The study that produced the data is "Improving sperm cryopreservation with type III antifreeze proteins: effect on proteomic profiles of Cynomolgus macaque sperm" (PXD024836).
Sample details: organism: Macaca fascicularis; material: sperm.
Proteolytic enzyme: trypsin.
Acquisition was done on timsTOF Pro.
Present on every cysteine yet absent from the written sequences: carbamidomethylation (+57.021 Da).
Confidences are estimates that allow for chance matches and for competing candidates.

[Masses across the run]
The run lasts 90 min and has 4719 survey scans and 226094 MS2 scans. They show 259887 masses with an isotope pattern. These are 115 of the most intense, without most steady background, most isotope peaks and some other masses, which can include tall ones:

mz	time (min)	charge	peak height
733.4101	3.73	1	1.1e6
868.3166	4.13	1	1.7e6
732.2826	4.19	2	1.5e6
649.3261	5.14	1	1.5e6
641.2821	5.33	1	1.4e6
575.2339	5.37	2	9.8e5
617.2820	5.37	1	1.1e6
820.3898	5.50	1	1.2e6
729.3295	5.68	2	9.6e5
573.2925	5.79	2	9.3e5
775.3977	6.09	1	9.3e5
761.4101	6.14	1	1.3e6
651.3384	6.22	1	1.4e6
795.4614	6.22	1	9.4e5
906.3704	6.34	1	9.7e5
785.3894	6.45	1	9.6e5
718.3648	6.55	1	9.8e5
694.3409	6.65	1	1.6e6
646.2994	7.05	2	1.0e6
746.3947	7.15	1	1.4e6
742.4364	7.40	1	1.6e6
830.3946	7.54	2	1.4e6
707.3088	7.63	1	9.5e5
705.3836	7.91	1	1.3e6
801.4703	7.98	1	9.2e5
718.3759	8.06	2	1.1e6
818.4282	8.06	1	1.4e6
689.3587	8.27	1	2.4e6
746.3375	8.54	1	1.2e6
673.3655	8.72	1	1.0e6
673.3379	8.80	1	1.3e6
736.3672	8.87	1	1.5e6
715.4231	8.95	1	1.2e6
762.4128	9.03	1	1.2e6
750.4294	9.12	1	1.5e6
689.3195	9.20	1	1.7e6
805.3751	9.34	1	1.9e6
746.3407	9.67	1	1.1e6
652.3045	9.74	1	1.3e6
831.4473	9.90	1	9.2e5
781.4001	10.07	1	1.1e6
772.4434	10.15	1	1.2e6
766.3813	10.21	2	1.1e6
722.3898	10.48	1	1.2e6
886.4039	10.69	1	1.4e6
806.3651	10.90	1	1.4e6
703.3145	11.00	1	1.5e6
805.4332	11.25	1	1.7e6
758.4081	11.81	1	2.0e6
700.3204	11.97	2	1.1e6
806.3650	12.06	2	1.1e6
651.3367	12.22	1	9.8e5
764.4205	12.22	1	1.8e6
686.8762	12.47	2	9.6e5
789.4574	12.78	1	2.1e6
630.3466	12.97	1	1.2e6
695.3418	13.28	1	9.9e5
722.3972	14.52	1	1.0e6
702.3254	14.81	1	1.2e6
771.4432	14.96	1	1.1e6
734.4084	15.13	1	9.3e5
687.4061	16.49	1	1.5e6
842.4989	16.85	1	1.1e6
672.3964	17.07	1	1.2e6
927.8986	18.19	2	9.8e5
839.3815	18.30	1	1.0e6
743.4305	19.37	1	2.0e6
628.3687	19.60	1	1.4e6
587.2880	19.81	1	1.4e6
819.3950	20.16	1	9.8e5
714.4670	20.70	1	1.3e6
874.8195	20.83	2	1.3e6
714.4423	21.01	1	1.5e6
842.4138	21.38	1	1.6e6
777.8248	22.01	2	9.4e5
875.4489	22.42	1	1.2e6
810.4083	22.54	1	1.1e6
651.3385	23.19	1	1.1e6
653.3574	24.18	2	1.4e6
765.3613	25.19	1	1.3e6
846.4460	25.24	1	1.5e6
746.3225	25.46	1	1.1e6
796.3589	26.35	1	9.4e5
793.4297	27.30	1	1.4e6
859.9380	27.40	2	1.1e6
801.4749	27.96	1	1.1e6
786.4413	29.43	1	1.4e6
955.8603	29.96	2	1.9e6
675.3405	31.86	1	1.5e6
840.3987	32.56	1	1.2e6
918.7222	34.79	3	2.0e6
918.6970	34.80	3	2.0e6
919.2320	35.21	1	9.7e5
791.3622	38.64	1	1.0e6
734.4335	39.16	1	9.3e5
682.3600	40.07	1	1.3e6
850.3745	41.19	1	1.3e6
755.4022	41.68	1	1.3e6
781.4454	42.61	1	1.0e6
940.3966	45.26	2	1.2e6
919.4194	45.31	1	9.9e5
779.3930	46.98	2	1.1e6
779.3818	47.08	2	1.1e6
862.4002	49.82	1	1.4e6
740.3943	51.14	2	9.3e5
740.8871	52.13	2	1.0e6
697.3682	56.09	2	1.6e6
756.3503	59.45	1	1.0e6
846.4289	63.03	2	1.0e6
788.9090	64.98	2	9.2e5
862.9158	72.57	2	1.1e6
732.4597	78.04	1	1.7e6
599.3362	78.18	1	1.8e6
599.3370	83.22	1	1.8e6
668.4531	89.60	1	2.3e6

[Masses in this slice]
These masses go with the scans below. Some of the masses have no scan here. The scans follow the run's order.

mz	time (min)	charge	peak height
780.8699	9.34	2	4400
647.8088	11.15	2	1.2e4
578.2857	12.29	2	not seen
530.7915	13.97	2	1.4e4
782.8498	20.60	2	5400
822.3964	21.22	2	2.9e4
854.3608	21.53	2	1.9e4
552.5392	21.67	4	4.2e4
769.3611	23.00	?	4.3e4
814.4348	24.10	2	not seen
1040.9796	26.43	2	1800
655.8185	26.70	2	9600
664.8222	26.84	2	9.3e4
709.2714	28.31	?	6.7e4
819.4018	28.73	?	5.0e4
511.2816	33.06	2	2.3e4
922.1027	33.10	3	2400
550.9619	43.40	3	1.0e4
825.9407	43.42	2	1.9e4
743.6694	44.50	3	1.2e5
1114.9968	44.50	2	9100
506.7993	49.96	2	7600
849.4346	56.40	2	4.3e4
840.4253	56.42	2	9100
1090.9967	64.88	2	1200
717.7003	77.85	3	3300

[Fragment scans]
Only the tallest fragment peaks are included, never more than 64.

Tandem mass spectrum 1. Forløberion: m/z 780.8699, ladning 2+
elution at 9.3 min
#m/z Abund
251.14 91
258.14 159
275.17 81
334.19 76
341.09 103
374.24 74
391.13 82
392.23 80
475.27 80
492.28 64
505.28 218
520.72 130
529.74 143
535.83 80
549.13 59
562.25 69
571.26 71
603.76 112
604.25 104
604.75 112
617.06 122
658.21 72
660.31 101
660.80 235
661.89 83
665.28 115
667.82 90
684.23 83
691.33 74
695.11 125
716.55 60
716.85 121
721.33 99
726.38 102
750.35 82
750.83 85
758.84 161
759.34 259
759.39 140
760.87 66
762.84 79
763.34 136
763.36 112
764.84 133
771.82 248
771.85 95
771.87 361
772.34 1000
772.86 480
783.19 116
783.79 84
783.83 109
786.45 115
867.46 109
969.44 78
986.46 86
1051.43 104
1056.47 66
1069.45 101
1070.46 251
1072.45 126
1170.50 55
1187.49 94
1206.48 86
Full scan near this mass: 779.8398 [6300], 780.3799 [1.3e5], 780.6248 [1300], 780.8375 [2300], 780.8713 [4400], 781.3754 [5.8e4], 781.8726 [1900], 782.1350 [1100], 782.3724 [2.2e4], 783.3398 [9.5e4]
Peak annotations:
* 275.17 = y2
* 374.24 = y3
* 505.28 = y4
* 1069.45 = y9
* 603.76 = y10 2+
* 660.31 = y11 2+
* 716.85 = y12 2+
* 492.28 = b4
* 969.44 = b8
* 1056.47 = b9
* 1187.49 = b10
* 258.14 = y2-NH3
* 1051.43 = y9-H2O
* 475.27 = b4-NH3
* 721.33 = b6-H2O
* 1170.50 = b10-NH3
* 771.87 = precursor-H2O 2+
Likeliest peptide: QIIHSCTESMVQK [99%]

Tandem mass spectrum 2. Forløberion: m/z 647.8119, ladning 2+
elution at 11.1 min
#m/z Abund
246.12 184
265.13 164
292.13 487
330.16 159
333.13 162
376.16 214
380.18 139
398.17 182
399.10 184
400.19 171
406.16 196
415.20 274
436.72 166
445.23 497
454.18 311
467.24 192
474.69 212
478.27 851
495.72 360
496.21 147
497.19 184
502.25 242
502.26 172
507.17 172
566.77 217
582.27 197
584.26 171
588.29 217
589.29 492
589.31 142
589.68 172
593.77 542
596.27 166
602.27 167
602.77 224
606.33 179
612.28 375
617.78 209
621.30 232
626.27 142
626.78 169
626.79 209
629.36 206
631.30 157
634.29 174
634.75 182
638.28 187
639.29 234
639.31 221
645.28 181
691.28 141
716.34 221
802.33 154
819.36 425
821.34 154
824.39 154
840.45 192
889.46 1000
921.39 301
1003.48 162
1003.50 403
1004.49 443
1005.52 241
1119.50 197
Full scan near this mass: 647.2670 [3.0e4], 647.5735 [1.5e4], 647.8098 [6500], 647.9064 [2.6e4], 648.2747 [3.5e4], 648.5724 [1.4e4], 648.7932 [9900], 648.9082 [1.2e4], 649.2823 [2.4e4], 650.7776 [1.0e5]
Peak annotations:
* 478.27 = y4
* 606.33 = y5
* 889.46 = y7
* 445.23 = y7 2+
* 1003.50 = y8
* 502.26 = y8 2+
* 292.13 = b2
* 406.16 = b3
* 589.31 = y5-NH3
* 436.72 = y7-NH3 2+
* 639.31 = precursor-NH3 2+
Likeliest peptide: YQNPWQPKPH [60%] or something unlisted [40%]

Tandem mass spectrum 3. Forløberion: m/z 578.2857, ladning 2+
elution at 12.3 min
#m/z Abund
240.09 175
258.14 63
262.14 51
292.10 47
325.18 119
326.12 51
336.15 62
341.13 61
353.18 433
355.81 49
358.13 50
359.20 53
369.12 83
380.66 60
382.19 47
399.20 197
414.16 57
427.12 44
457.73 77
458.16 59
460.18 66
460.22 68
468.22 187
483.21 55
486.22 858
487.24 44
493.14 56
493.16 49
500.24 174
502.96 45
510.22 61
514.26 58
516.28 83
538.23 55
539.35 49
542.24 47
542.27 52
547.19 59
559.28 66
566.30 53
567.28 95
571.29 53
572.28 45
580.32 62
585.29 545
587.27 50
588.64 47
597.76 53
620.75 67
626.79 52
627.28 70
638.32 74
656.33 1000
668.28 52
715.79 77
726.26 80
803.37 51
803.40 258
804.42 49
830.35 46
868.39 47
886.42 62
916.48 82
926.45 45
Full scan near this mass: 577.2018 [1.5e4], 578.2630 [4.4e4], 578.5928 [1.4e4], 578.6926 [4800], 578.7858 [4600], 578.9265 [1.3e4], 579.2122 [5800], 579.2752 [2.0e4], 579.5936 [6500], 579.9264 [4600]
Peak annotations:
* 262.14 = y2
* 399.20 = y3
* 486.22 = y4
* 585.29 = y5
* 656.33 = y6
* 803.40 = y7
* 916.48 = y8
* 240.09 = b2
* 353.18 = b3
* 500.24 = b4
* 571.29 = b5
* 468.22 = y4-H2O
* 567.28 = y5-H2O
* 638.32 = y6-H2O
* 514.26 = y9-NH3 2+
* 336.15 = b3-NH3
* 325.18 = a3
* 258.14 = internal AVS
Likeliest peptide: (-18.01)-EQLFAVSHDK [75%] or something unlisted [25%]

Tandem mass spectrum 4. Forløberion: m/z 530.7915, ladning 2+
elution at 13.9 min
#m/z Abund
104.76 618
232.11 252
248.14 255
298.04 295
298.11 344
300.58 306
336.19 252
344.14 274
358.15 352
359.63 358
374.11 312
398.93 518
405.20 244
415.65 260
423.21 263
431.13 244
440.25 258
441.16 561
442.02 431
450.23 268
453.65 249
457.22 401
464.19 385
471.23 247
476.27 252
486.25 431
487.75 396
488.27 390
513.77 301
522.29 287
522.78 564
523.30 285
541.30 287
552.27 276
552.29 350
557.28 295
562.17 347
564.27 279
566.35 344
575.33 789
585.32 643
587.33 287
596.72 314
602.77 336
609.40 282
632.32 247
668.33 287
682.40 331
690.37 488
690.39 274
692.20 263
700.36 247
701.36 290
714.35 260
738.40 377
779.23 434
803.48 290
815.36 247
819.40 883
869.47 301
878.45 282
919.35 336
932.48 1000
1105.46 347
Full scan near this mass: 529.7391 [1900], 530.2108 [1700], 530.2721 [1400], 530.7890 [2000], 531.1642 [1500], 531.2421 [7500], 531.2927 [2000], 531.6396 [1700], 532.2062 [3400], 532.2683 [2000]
Peak annotations:
* 476.27 = y4
* 575.33 = y5
* 819.40 = y7
* 932.48 = y8
* 486.25 = b4
* 585.32 = b5
Likeliest peptide: KLEDVLESK [98%]

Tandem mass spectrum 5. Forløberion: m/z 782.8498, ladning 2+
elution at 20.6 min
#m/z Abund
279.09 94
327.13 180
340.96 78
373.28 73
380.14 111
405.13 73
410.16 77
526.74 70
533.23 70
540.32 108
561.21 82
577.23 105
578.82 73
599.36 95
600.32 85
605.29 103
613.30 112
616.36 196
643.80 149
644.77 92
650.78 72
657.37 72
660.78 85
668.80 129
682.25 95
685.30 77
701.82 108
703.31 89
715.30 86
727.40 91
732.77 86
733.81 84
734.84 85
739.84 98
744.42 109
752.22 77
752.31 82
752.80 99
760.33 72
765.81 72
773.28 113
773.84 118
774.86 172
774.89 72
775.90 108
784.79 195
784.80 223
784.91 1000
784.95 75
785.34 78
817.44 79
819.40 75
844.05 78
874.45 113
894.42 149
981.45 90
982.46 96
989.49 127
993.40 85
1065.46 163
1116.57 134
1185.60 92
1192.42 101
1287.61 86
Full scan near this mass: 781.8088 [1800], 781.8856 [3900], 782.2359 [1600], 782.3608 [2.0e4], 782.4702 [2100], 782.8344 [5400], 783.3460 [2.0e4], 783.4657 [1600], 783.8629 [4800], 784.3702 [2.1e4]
Peak annotations:
* 373.28 = y3
* 616.36 = y5
* 744.42 = y6
* 1116.57 = y9
* 643.80 = y11 2+
* 279.09 = b2
* 380.14 = b3
* 577.23 = b5
* 1192.42 = b10
* 727.40 = y6-NH3
* 773.84 = precursor-H2O 2+
Likeliest peptide: YDTS(-18.01)QDEQNELLK [25%] or YDTSQD(-18.01)EQNELLK [25%] or YDTSQDE(-18.01)QNELLK [20%] or YDT(-18.01)SQDEQNELLK [10%]
The doubt is over which residue is modified.

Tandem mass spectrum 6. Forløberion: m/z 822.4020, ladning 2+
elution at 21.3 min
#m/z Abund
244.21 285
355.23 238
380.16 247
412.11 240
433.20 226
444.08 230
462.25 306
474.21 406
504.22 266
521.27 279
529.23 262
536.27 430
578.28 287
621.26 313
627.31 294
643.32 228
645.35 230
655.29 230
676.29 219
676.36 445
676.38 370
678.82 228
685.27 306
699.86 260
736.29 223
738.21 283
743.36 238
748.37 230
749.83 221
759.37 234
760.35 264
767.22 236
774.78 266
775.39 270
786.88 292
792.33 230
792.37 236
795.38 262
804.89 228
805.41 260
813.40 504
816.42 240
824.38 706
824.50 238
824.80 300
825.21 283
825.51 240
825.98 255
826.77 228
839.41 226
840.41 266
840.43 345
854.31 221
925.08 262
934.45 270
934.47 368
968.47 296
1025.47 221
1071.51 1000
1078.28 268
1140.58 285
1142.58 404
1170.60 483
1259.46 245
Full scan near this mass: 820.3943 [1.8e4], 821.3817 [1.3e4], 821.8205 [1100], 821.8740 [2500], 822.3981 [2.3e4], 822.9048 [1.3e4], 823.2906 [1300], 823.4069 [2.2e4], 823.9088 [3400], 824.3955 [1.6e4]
Peak annotations:
* 462.25 = y4
* 676.38 = y6
* 805.41 = y7
* 934.47 = y8
* 1071.51 = y9
* 536.27 = y9 2+
* 1170.60 = y10
* 643.32 = y11 2+
* 699.86 = y12 2+
* 743.36 = y13 2+
* 786.88 = y14 2+
* 474.21 = b5
* 813.40 = precursor-H2O 2+
Likeliest peptide: ASSLDVHEETISVEK [99%]

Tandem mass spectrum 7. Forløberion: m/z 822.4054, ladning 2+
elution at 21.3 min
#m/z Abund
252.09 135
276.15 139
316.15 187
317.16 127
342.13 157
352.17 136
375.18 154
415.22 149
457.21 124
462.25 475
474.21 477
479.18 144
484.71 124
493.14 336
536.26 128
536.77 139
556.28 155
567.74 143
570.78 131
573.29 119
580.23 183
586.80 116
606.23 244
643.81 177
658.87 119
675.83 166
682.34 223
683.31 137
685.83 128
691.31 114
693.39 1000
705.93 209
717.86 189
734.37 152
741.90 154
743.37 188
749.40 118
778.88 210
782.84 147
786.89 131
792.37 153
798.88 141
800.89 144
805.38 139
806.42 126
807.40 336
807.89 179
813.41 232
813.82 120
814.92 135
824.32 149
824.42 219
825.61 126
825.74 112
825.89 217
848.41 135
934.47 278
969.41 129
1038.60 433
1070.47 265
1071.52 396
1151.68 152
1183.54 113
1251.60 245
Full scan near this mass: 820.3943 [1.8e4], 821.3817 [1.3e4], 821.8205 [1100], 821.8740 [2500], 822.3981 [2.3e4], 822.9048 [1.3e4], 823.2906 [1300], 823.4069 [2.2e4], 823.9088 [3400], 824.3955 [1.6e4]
Same precursor as scan 6 and at about the same time. Recurring here: that scan's b5, y4, y8, y9, y9 2+, y13 2+ and y14 2+.
Peak annotations:
* 276.15 = y2
* 462.25 = y4
* 934.47 = y8
* 1071.52 = y9
* 536.26 = y9 2+
* 743.37 = y13 2+
* 786.89 = y14 2+
* 474.21 = b5
* 484.71 = b9 2+
* 734.37 = y13-H2O 2+
* 675.83 = b13-H2O 2+
* 316.15 = internal SLD
* 536.77 = y9 2+ isotope
Likeliest peptide: ASSLDVHEETISVEK [99%]

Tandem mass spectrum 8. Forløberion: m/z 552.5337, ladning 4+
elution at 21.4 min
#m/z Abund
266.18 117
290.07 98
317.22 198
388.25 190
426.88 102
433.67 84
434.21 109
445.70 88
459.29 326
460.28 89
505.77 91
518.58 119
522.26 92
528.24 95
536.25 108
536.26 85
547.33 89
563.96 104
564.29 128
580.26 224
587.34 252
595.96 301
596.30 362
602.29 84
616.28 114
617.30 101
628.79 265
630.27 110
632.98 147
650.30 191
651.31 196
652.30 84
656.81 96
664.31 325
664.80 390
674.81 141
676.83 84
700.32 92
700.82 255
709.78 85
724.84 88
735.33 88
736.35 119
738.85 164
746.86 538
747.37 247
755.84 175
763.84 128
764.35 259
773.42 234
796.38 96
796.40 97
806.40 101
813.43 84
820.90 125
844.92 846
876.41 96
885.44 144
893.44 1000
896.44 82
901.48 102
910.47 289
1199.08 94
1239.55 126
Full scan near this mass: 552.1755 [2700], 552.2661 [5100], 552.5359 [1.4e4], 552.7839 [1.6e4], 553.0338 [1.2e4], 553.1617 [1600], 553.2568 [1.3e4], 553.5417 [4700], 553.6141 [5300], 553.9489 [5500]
Peak annotations:
* 317.22 = y3
* 388.25 = y4
* 459.29 = y5
* 587.34 = y7
* 876.41 = y9
* 1239.55 = y12
* 746.86 = y14 2+
* 796.40 = y15 2+
* 844.92 = y16 2+
* 893.44 = y17 2+
* 595.96 = y17 3+
* 266.18 = a3
* 547.33 = internal PPVPR
* 596.30 = y17 3+ isotope
Likeliest peptide: PVPQPPVPRPEHCEGAAAGLK [90%]

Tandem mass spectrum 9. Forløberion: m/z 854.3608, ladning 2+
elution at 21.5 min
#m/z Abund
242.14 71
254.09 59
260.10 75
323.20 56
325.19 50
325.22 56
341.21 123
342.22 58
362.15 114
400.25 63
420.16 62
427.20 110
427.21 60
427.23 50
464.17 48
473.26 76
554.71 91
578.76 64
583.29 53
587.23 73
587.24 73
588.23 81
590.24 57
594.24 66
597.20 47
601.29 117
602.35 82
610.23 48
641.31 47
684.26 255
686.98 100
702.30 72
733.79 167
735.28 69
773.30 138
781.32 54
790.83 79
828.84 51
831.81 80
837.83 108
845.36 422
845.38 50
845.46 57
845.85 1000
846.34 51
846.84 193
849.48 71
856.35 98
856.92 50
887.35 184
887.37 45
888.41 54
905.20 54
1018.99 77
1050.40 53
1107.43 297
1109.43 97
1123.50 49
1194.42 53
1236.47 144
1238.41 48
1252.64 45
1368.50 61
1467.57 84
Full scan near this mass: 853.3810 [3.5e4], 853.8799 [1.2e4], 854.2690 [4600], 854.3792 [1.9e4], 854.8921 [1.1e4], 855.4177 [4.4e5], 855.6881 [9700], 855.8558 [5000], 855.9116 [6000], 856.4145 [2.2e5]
Peak annotations:
* 427.20 = y3
* 587.23 = y4
* 773.30 = y5
* 887.35 = y6
* 1050.40 = y7
* 1107.43 = y8
* 1236.47 = y9
* 684.26 = y10 2+
* 733.79 = y11 2+
* 341.21 = b3
* 601.29 = b5
* 610.23 = y9-NH3 2+
* 781.32 = y12-H2O 2+
* 323.20 = b3-H2O
* 583.29 = b5-H2O
* 845.36 = precursor-H2O 2+
* 845.85 = precursor-NH3 2+
Likeliest peptide: QLVMEGYNWCHDR [99%]

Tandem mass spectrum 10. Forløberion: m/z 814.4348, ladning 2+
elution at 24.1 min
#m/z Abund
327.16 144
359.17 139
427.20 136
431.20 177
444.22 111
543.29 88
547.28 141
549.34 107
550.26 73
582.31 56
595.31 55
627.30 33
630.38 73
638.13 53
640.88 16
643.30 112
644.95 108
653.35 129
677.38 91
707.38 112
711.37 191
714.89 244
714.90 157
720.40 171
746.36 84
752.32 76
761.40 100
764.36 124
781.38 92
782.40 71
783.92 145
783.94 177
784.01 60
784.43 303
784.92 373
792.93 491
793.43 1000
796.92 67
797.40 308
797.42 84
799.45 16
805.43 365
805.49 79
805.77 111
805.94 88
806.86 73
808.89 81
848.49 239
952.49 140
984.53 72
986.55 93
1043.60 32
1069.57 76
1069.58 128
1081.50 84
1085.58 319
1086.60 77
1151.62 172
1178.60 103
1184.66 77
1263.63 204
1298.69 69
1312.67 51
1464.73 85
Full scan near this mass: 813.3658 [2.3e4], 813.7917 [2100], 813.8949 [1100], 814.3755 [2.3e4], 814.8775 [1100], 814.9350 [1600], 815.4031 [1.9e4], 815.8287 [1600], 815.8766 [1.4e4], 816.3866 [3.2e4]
Peak annotations:
* 984.53 = y8
* 1085.58 = y9
* 1184.66 = y10
* 714.90 = y12 2+
* 444.22 = b4
* 543.29 = b5
* 781.38 = b7
* 952.49 = b8
* 1298.69 = y11-NH3
* 427.20 = b4-NH3
* 764.36 = b7-NH3
* 1464.73 = b13-NH3
* 805.43 = precursor-H2O 2+
* 805.94 = precursor-NH3 2+
Likeliest peptide: QALMVTHK(+43.01)ELTSVK [35%] or something unlisted [65%]

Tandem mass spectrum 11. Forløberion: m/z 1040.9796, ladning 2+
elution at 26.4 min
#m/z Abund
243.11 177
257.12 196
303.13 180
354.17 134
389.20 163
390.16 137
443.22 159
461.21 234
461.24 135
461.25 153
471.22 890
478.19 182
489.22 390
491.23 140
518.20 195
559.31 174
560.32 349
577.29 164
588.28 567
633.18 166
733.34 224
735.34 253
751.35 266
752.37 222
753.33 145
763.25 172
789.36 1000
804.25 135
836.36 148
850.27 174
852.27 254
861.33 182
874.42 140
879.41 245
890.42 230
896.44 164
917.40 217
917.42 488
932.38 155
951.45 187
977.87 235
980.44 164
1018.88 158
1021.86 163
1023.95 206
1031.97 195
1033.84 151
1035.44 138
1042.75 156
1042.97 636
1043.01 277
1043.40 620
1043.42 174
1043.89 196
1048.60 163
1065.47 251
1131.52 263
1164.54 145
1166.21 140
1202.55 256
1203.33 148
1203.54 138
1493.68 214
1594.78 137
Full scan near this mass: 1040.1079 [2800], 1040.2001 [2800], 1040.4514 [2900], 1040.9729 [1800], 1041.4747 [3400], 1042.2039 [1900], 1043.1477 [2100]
Peak annotations:
* 559.31 = y5
* 789.36 = y7
* 917.42 = y8
* 1131.52 = y10
* 1202.55 = y11
* 1493.68 = y13
* 303.13 = b3
* 390.16 = b4
* 489.22 = b5
* 588.28 = b6
* 751.35 = b7
* 879.41 = b8
* 1065.47 = b10
* 1164.54 = b11
* 471.22 = b5-H2O
* 733.34 = b7-H2O
* 1031.97 = precursor-H2O 2+
* 478.19 = internal YQAD
Likeliest peptide: NSTSVVYQADVQDN(+0.98)GINQK [80%] or something unlisted [20%]

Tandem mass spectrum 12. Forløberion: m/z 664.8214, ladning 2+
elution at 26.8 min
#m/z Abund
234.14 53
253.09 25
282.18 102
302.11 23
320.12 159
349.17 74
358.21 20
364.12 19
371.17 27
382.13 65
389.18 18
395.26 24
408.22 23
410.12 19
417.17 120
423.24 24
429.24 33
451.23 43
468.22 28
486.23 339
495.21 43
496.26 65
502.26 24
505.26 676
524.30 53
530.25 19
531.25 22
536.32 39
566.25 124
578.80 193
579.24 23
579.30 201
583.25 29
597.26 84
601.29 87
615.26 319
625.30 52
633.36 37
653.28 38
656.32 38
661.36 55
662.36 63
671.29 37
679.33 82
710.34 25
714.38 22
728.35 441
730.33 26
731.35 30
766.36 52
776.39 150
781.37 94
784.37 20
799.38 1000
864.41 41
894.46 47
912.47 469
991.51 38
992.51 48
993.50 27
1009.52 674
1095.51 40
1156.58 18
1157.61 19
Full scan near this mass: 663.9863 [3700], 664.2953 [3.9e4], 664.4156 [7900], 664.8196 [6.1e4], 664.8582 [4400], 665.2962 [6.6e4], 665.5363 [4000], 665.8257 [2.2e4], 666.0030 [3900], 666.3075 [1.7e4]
Peak annotations:
* 234.14 = y2
* 349.17 = y3
* 486.23 = y4
* 615.26 = y5
* 728.35 = y6
* 799.38 = y7
* 912.47 = y8
* 1009.52 = y9
* 505.26 = y9 2+
* 1156.58 = y10
* 578.80 = y10 2+
* 320.12 = b3
* 417.17 = b4
* 530.25 = b5
* 601.29 = b6
* 714.38 = b7
* 1095.51 = b10
* 468.22 = y4-H2O
* 597.26 = y5-H2O
* 710.34 = y6-H2O
* 781.37 = y7-H2O
* 894.46 = y8-H2O
* 991.51 = y9-H2O
* 496.26 = y9-H2O 2+
* 302.11 = b3-H2O
* 389.18 = a4
* 502.26 = a5
* 253.09 = internal HD
* 282.18 = internal PIA
* 358.21 = internal FPI
* 364.12 = internal EHD-H2O
* 382.13 = internal EHD
* 395.26 = internal PIAL
* 429.24 = internal FPIA
* 495.21 = internal LEHD
* 524.30 = internal PIALE
* 661.36 = internal PIALEH
* 579.30 = y10 2+ isotope
Likeliest peptide: GDFPIALEHDSK [99%]

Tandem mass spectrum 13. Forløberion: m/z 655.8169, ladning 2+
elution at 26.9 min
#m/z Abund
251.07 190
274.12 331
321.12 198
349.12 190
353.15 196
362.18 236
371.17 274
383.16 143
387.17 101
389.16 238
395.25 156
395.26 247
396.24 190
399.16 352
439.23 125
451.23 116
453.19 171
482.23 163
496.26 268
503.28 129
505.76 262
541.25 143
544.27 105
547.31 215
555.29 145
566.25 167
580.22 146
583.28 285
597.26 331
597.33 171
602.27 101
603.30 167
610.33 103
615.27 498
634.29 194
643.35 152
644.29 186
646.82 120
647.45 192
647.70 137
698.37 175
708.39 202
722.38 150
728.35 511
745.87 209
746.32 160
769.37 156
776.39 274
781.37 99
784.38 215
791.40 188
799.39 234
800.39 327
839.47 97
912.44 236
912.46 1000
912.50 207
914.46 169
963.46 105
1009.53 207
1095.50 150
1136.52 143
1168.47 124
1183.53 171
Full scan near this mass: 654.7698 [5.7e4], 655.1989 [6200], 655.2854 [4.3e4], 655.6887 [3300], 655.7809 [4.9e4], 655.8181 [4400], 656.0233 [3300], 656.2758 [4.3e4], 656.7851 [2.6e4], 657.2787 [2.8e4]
Peak annotations:
* 615.27 = y5
* 728.35 = y6
* 799.39 = y7
* 912.50 = y8
* 1009.53 = y9
* 399.16 = b4
* 583.28 = b6
* 597.26 = y5-H2O
* 781.37 = y7-H2O
* 496.26 = y9-H2O 2+
* 274.12 = a3
* 371.17 = a4
* 646.82 = precursor-H2O 2+
* 395.26 = internal PIAL
* 451.23 = internal ALEH
Likeliest peptide: GD(-18.01)FPIALEHDSK [40%] or something unlisted [60%]

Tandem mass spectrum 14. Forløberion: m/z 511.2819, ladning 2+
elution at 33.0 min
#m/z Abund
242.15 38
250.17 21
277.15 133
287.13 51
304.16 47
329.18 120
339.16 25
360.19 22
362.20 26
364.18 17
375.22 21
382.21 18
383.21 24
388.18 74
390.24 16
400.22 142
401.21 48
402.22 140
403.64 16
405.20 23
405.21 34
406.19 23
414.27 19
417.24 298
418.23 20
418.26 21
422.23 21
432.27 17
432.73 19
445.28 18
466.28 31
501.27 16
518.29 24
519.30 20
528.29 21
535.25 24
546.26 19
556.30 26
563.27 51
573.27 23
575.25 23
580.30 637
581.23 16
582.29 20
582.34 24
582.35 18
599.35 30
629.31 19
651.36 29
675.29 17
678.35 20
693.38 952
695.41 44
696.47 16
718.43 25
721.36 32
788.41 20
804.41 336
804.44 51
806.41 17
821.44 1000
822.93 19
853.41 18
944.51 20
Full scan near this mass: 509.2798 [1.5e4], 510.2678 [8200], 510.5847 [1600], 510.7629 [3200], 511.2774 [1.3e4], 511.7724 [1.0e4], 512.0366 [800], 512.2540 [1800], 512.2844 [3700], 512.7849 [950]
Peak annotations:
* 304.16 = y2
* 417.24 = y3
* 580.30 = y4
* 693.38 = y5
* 821.44 = y6
* 329.18 = b3
* 287.13 = y2-NH3
* 400.22 = y3-NH3
* 563.27 = y4-NH3
* 804.41 = y6-NH3
* 402.22 = y6-H2O 2+
* 242.15 = internal LQ
* 277.15 = internal LY
* 390.24 = internal LYL
* 406.19 = internal YLE
* 518.29 = internal LQLY
Likeliest peptide: SLQLYLER [99%]

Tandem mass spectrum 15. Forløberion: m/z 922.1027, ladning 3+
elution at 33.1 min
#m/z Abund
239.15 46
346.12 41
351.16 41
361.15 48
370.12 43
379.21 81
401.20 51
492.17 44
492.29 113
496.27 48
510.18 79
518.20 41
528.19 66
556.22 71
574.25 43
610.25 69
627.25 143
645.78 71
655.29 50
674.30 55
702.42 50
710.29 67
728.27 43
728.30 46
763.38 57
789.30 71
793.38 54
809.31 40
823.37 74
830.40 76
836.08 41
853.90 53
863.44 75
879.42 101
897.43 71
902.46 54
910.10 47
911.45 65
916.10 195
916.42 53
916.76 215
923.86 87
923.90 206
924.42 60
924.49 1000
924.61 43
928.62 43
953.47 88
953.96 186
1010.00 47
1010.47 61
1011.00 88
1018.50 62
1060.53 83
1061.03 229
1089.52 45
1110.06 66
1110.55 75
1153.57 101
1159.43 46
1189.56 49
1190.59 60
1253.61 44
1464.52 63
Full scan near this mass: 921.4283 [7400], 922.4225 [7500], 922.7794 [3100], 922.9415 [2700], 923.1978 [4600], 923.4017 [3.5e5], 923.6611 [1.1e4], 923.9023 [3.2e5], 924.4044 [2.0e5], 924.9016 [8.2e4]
Peak annotations:
* 953.47 = y17 2+
* 1010.00 = y18 2+
* 1060.53 = y19 2+
* 1110.06 = y20 2+
* 1153.57 = y21 2+
* 1253.61 = y23 2+
* 836.08 = y23 3+
* 1010.47 = b18 2+
* 830.40 = y15-H2O 2+
* 370.12 = b3-H2O
* 528.19 = b5-H2O
* 627.25 = b6-H2O
* 728.30 = b7-H2O
* 916.10 = precursor-H2O 3+
* 916.42 = precursor-NH3 3+
* 953.96 = y17 2+ isotope
Likeliest peptide: EEEASVTILDSSEEDKEKEEVAAVK [90%]

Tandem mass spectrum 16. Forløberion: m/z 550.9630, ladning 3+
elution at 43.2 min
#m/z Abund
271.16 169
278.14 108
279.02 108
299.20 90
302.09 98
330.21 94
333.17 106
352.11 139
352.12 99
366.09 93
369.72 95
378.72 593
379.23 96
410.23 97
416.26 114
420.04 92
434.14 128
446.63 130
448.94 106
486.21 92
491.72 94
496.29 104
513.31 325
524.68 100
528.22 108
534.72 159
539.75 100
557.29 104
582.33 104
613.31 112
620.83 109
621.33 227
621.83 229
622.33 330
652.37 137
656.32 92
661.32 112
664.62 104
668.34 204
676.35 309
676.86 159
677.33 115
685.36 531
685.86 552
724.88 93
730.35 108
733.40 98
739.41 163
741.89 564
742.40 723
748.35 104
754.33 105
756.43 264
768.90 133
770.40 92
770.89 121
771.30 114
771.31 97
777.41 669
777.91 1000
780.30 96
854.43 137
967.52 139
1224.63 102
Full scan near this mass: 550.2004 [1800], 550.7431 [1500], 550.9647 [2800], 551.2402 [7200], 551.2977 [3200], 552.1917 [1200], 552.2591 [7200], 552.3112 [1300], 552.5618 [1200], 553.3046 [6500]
Peak annotations:
* 416.26 = y3
* 513.31 = y4
* 756.43 = y6
* 378.72 = y6 2+
* 557.29 = y9 2+
* 621.33 = y10 2+
* 685.36 = y11 2+
* 741.89 = y12 2+
* 777.41 = y13 2+
* 410.23 = b4
* 496.29 = y4-NH3
* 739.41 = y6-NH3
* 369.72 = y6-H2O 2+
* 854.43 = y7-NH3
* 967.52 = y8-NH3
* 1224.63 = y10-NH3
* 676.35 = y11-H2O 2+
* 676.86 = y11-NH3 2+
* 768.90 = y13-NH3 2+
* 621.83 = y10 2+ isotope
* 622.33 = y10 2+ 2nd isotope
* 685.86 = y11 2+ isotope
* 742.40 = y12 2+ isotope
* 777.91 = y13 2+ isotope
Likeliest peptide: PALQQELDSRPQLR [99%]

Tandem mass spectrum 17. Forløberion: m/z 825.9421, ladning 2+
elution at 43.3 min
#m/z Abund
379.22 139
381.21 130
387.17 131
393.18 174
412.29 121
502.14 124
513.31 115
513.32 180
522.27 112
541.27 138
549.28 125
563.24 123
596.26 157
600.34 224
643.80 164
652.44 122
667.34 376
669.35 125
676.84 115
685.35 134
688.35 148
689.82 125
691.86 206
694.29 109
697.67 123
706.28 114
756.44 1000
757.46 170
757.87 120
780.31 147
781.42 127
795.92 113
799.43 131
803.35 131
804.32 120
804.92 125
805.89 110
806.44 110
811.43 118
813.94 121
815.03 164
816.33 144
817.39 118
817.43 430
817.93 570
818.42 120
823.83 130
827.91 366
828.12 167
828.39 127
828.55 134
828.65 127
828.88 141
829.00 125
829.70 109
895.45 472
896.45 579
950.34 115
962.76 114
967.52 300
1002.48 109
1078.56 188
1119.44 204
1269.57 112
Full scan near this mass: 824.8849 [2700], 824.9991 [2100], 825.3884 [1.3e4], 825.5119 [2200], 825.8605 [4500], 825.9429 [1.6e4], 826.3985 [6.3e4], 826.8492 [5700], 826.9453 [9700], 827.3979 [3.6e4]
Peak annotations:
* 513.32 = y4
* 756.44 = y6
* 685.35 = y11 2+
* 667.34 = b6
* 895.45 = b8
* 967.52 = y8-NH3
* 676.84 = y11-NH3 2+
* 817.43 = precursor-NH3 2+
* 817.93 = precursor-NH3 2+ isotope
Likeliest peptide: PALQQELDSRPQLR [50%] or something unlisted [50%]

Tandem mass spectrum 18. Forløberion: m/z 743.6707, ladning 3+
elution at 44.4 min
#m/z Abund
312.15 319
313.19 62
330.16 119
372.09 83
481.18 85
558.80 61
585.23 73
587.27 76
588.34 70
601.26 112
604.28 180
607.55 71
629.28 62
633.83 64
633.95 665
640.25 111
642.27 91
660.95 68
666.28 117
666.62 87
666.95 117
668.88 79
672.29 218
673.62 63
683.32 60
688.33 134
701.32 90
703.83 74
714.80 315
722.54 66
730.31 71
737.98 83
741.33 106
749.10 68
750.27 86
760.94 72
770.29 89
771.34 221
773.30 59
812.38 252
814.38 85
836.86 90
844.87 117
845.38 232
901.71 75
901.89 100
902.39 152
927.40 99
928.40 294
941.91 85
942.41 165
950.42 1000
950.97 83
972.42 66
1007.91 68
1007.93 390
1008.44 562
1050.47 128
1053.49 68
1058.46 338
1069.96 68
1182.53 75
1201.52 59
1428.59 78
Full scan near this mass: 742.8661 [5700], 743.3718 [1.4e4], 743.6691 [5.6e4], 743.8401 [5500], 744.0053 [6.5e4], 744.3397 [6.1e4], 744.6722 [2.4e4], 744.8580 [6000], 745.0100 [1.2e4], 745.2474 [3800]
Peak annotations:
* 604.28 = y4
* 741.33 = y5
* 812.38 = y6
* 927.40 = y7
* 1428.59 = y11
* 714.80 = y11 2+
* 771.34 = y12 2+
* 844.87 = y13 2+
* 901.89 = y14 2+
* 950.42 = y15 2+
* 633.95 = y15 3+
* 1007.93 = y16 2+
* 672.29 = y16 3+
* 1058.46 = y17 2+
* 330.16 = b3
* 688.33 = b6
* 941.91 = y15-NH3 2+
* 312.15 = b3-H2O
* 845.38 = y13 2+ isotope
* 902.39 = y14 2+ isotope
* 942.41 = y15-NH3 2+ isotope
* 1008.44 = y16 2+ isotope
Likeliest peptide: ITDPNFINNCLDAHNEWR [99%]

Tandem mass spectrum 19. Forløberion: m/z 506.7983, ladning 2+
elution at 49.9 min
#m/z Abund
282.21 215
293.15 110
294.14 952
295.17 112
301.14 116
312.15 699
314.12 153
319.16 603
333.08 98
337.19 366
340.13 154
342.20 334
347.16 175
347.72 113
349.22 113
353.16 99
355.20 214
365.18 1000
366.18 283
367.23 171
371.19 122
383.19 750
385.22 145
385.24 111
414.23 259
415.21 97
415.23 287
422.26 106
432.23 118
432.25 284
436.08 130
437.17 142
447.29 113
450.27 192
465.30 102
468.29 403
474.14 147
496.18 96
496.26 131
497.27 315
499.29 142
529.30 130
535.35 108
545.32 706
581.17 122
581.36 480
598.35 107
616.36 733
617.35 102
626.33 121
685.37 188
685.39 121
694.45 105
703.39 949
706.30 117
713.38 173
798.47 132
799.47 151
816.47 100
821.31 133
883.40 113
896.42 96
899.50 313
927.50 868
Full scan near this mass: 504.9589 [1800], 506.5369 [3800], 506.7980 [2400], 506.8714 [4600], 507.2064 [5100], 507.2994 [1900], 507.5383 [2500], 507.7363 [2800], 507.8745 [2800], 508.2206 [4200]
Peak annotations:
* 319.16 = y3
* 432.25 = y4
* 545.32 = y5
* 616.36 = y6
* 703.39 = y7
* 816.47 = y8
* 899.50 = y9
* 450.27 = y9 2+
* 468.29 = b5
* 581.36 = b6
* 694.45 = b7
* 301.14 = y3-H2O
* 414.23 = y4-H2O
* 415.21 = y4-NH3
* 598.35 = y6-H2O
* 685.39 = y7-H2O
* 798.47 = y8-H2O
* 799.47 = y8-NH3
* 282.21 = a3
* 342.20 = internal LID
* 355.20 = internal T(-18.01)LSA
* 385.24 = internal LSAL
Likeliest peptide: LT(-18.01)LSALIDGK [85%] or something unlisted [15%]

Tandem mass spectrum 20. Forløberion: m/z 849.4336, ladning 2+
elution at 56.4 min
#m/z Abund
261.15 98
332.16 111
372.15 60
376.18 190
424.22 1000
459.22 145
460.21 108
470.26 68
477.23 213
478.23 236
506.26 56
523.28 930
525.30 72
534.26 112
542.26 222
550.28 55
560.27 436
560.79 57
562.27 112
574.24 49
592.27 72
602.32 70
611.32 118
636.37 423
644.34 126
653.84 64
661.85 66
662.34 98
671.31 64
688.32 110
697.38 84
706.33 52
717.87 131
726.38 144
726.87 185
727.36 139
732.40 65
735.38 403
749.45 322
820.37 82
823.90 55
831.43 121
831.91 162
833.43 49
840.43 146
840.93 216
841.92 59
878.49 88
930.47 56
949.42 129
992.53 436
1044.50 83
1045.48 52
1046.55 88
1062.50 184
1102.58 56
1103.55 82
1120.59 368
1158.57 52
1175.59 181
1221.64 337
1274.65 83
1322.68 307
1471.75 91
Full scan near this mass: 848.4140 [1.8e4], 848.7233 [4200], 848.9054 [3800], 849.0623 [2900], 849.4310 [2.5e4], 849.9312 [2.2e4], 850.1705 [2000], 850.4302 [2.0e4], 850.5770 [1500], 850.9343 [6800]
Peak annotations:
* 261.15 = y2
* 424.22 = y3
* 523.28 = y4
* 636.37 = y5
* 749.45 = y6
* 878.49 = y7
* 992.53 = y8
* 1120.59 = y9
* 560.79 = y9 2+
* 1221.64 = y10
* 611.32 = y10 2+
* 1322.68 = y11
* 661.85 = y11 2+
* 735.38 = y12 2+
* 376.18 = b3
* 477.23 = b4
* 820.37 = b7
* 949.42 = b8
* 1062.50 = b9
* 1175.59 = b10
* 1274.65 = b11
* 506.26 = y4-NH3
* 1102.58 = y9-H2O
* 1103.55 = y9-NH3
* 602.32 = y10-H2O 2+
* 726.38 = y12-H2O 2+
* 726.87 = y12-NH3 2+
* 459.22 = b4-H2O
* 560.27 = b5-H2O
* 688.32 = b6-H2O
* 1044.50 = b9-H2O
* 1045.48 = b9-NH3
* 1158.57 = b10-NH3
* 840.43 = precursor-H2O 2+
* 840.93 = precursor-NH3 2+
* 372.15 = internal QNE
* 470.26 = internal NELL
* 478.23 = internal FTTQ
* 662.34 = y11 2+ isotope
Likeliest peptide: DIFTTQNELLVYNK [99%]

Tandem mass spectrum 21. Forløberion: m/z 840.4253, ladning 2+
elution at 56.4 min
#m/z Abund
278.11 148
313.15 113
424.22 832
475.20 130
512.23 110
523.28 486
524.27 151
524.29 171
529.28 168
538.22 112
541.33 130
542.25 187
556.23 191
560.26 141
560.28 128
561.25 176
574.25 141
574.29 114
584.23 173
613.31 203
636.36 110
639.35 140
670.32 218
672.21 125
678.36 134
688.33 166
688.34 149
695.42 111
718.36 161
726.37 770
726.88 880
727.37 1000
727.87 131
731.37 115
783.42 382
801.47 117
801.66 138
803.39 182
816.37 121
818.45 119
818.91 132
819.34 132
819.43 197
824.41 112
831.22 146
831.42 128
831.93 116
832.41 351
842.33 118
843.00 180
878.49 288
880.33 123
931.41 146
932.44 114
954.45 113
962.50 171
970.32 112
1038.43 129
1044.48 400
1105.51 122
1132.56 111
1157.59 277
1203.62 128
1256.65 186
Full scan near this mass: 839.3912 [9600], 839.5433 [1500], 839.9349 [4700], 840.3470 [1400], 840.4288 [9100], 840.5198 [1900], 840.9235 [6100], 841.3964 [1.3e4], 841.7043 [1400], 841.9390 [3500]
Compared with scan 20, this peptide measures about 18.02 Da lighter. The peaks in common include that scan's y3, y4, y5 and y7. Moved by the same mass: that scan's b8 to 931.41, b9 to 1044.48, b10 to 1157.59, b11 to 1256.65, y10 to 1203.62.
Peak annotations:
* 424.22 = y3
* 523.28 = y4
* 636.36 = y5
* 878.49 = y7
* 1203.62 = y10
* 726.37 = y12 2+
* 560.28 = b5
* 688.33 = b6
* 931.41 = b8
* 1044.48 = b9
* 1157.59 = b10
* 1256.65 = b11
* 542.25 = b5-H2O
* 670.32 = b6-H2O
* 831.42 = precursor-H2O 2+
* 831.93 = precursor-NH3 2+
* 313.15 = internal TT(-18.01)Q
* 726.88 = y12 2+ isotope
* 727.37 = y12 2+ 2nd isotope
Likeliest peptide: DIFTT(-18.01)QNELLVYNK [85%] or something unlisted [15%]

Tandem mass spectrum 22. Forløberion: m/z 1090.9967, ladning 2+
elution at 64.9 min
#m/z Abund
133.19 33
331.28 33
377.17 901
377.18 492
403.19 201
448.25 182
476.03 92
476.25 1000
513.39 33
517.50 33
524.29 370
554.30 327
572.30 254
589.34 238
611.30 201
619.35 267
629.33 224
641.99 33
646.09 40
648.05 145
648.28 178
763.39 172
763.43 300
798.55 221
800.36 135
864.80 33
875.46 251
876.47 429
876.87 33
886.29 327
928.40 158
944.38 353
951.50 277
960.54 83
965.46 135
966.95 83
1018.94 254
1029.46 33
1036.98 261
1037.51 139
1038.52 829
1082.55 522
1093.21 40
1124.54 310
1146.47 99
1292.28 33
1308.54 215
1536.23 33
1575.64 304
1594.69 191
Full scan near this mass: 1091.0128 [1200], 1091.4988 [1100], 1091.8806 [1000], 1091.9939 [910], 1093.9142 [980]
Peak annotations:
* 928.40 = y7
* 966.95 = y16 2+
* 377.18 = b3
* 476.25 = b4
* 589.34 = b5
* 1037.51 = b9
* 1124.54 = b10
* 1575.64 = y13-NH3
* 572.30 = b5-NH3
* 629.33 = b6-NH3
Likeliest peptide: TFQVLGDLYSEEDCTYLK [90%]

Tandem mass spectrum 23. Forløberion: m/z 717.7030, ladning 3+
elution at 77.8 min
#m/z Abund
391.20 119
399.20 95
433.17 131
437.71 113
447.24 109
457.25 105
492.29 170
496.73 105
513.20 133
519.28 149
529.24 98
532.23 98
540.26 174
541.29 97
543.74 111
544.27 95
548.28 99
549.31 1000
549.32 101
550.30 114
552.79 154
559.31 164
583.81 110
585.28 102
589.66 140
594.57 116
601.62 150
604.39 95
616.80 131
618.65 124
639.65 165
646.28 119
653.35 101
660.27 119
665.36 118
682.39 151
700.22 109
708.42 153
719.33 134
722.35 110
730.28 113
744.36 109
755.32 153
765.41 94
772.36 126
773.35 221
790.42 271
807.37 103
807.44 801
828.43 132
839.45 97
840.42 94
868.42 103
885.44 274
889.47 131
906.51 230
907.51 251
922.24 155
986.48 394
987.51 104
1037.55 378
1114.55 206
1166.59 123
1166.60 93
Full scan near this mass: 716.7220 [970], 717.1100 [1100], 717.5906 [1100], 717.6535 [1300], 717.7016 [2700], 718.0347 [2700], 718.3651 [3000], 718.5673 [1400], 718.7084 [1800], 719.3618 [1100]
Peak annotations:
* 492.29 = y4
* 549.32 = y5
* 807.44 = y7
* 906.51 = y8
* 1037.55 = y9
* 519.28 = y9 2+
* 433.17 = b5
* 772.36 = b8
* 885.44 = b9
* 986.48 = b10
* 1114.55 = b11
* 790.42 = y7-NH3
* 889.47 = y8-NH3
* 513.20 = b6-NH3
* 755.32 = b8-NH3
* 868.42 = b9-NH3
* 744.36 = a8
* 907.51 = y8 isotope
Likeliest peptide: FGGGNPELLTQMVSK(+43.01)GFLGR [40%] or something unlisted [60%]

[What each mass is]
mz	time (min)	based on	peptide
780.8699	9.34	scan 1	QIIHSCTESMVQK
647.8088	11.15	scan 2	YQNPWQPKPH (uncertain)
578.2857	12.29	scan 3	(-18.01)-EQLFAVSHDK (uncertain)
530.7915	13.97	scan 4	KLEDVLESK
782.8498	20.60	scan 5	YDTS(-18.01)QDEQNELLK (site uncertain)
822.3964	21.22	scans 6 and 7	ASSLDVHEETISVEK
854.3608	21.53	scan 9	QLVMEGYNWCHDR
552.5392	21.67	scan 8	PVPQPPVPRPEHCEGAAAGLK
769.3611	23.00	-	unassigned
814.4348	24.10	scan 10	QALMVTHK(+43.01)ELTSVK (only a guess)
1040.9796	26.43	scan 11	NSTSVVYQADVQDN(+0.98)GINQK (uncertain)
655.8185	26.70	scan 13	GD(-18.01)FPIALEHDSK (only a guess)
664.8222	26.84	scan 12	GDFPIALEHDSK
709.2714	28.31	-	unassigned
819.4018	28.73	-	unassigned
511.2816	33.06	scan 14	SLQLYLER
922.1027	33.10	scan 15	EEEASVTILDSSEEDKEKEEVAAVK
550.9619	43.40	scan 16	PALQQELDSRPQLR
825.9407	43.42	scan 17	PALQQELDSRPQLR (only a guess)
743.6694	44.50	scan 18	ITDPNFINNCLDAHNEWR
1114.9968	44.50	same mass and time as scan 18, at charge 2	ITDPNFINNCLDAHNEWR
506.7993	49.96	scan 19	LT(-18.01)LSALIDGK
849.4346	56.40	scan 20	DIFTTQNELLVYNK
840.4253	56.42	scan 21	DIFTT(-18.01)QNELLVYNK
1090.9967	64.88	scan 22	TFQVLGDLYSEEDCTYLK
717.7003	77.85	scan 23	FGGGNPELLTQMVSK(+43.01)GFLGR (only a guess)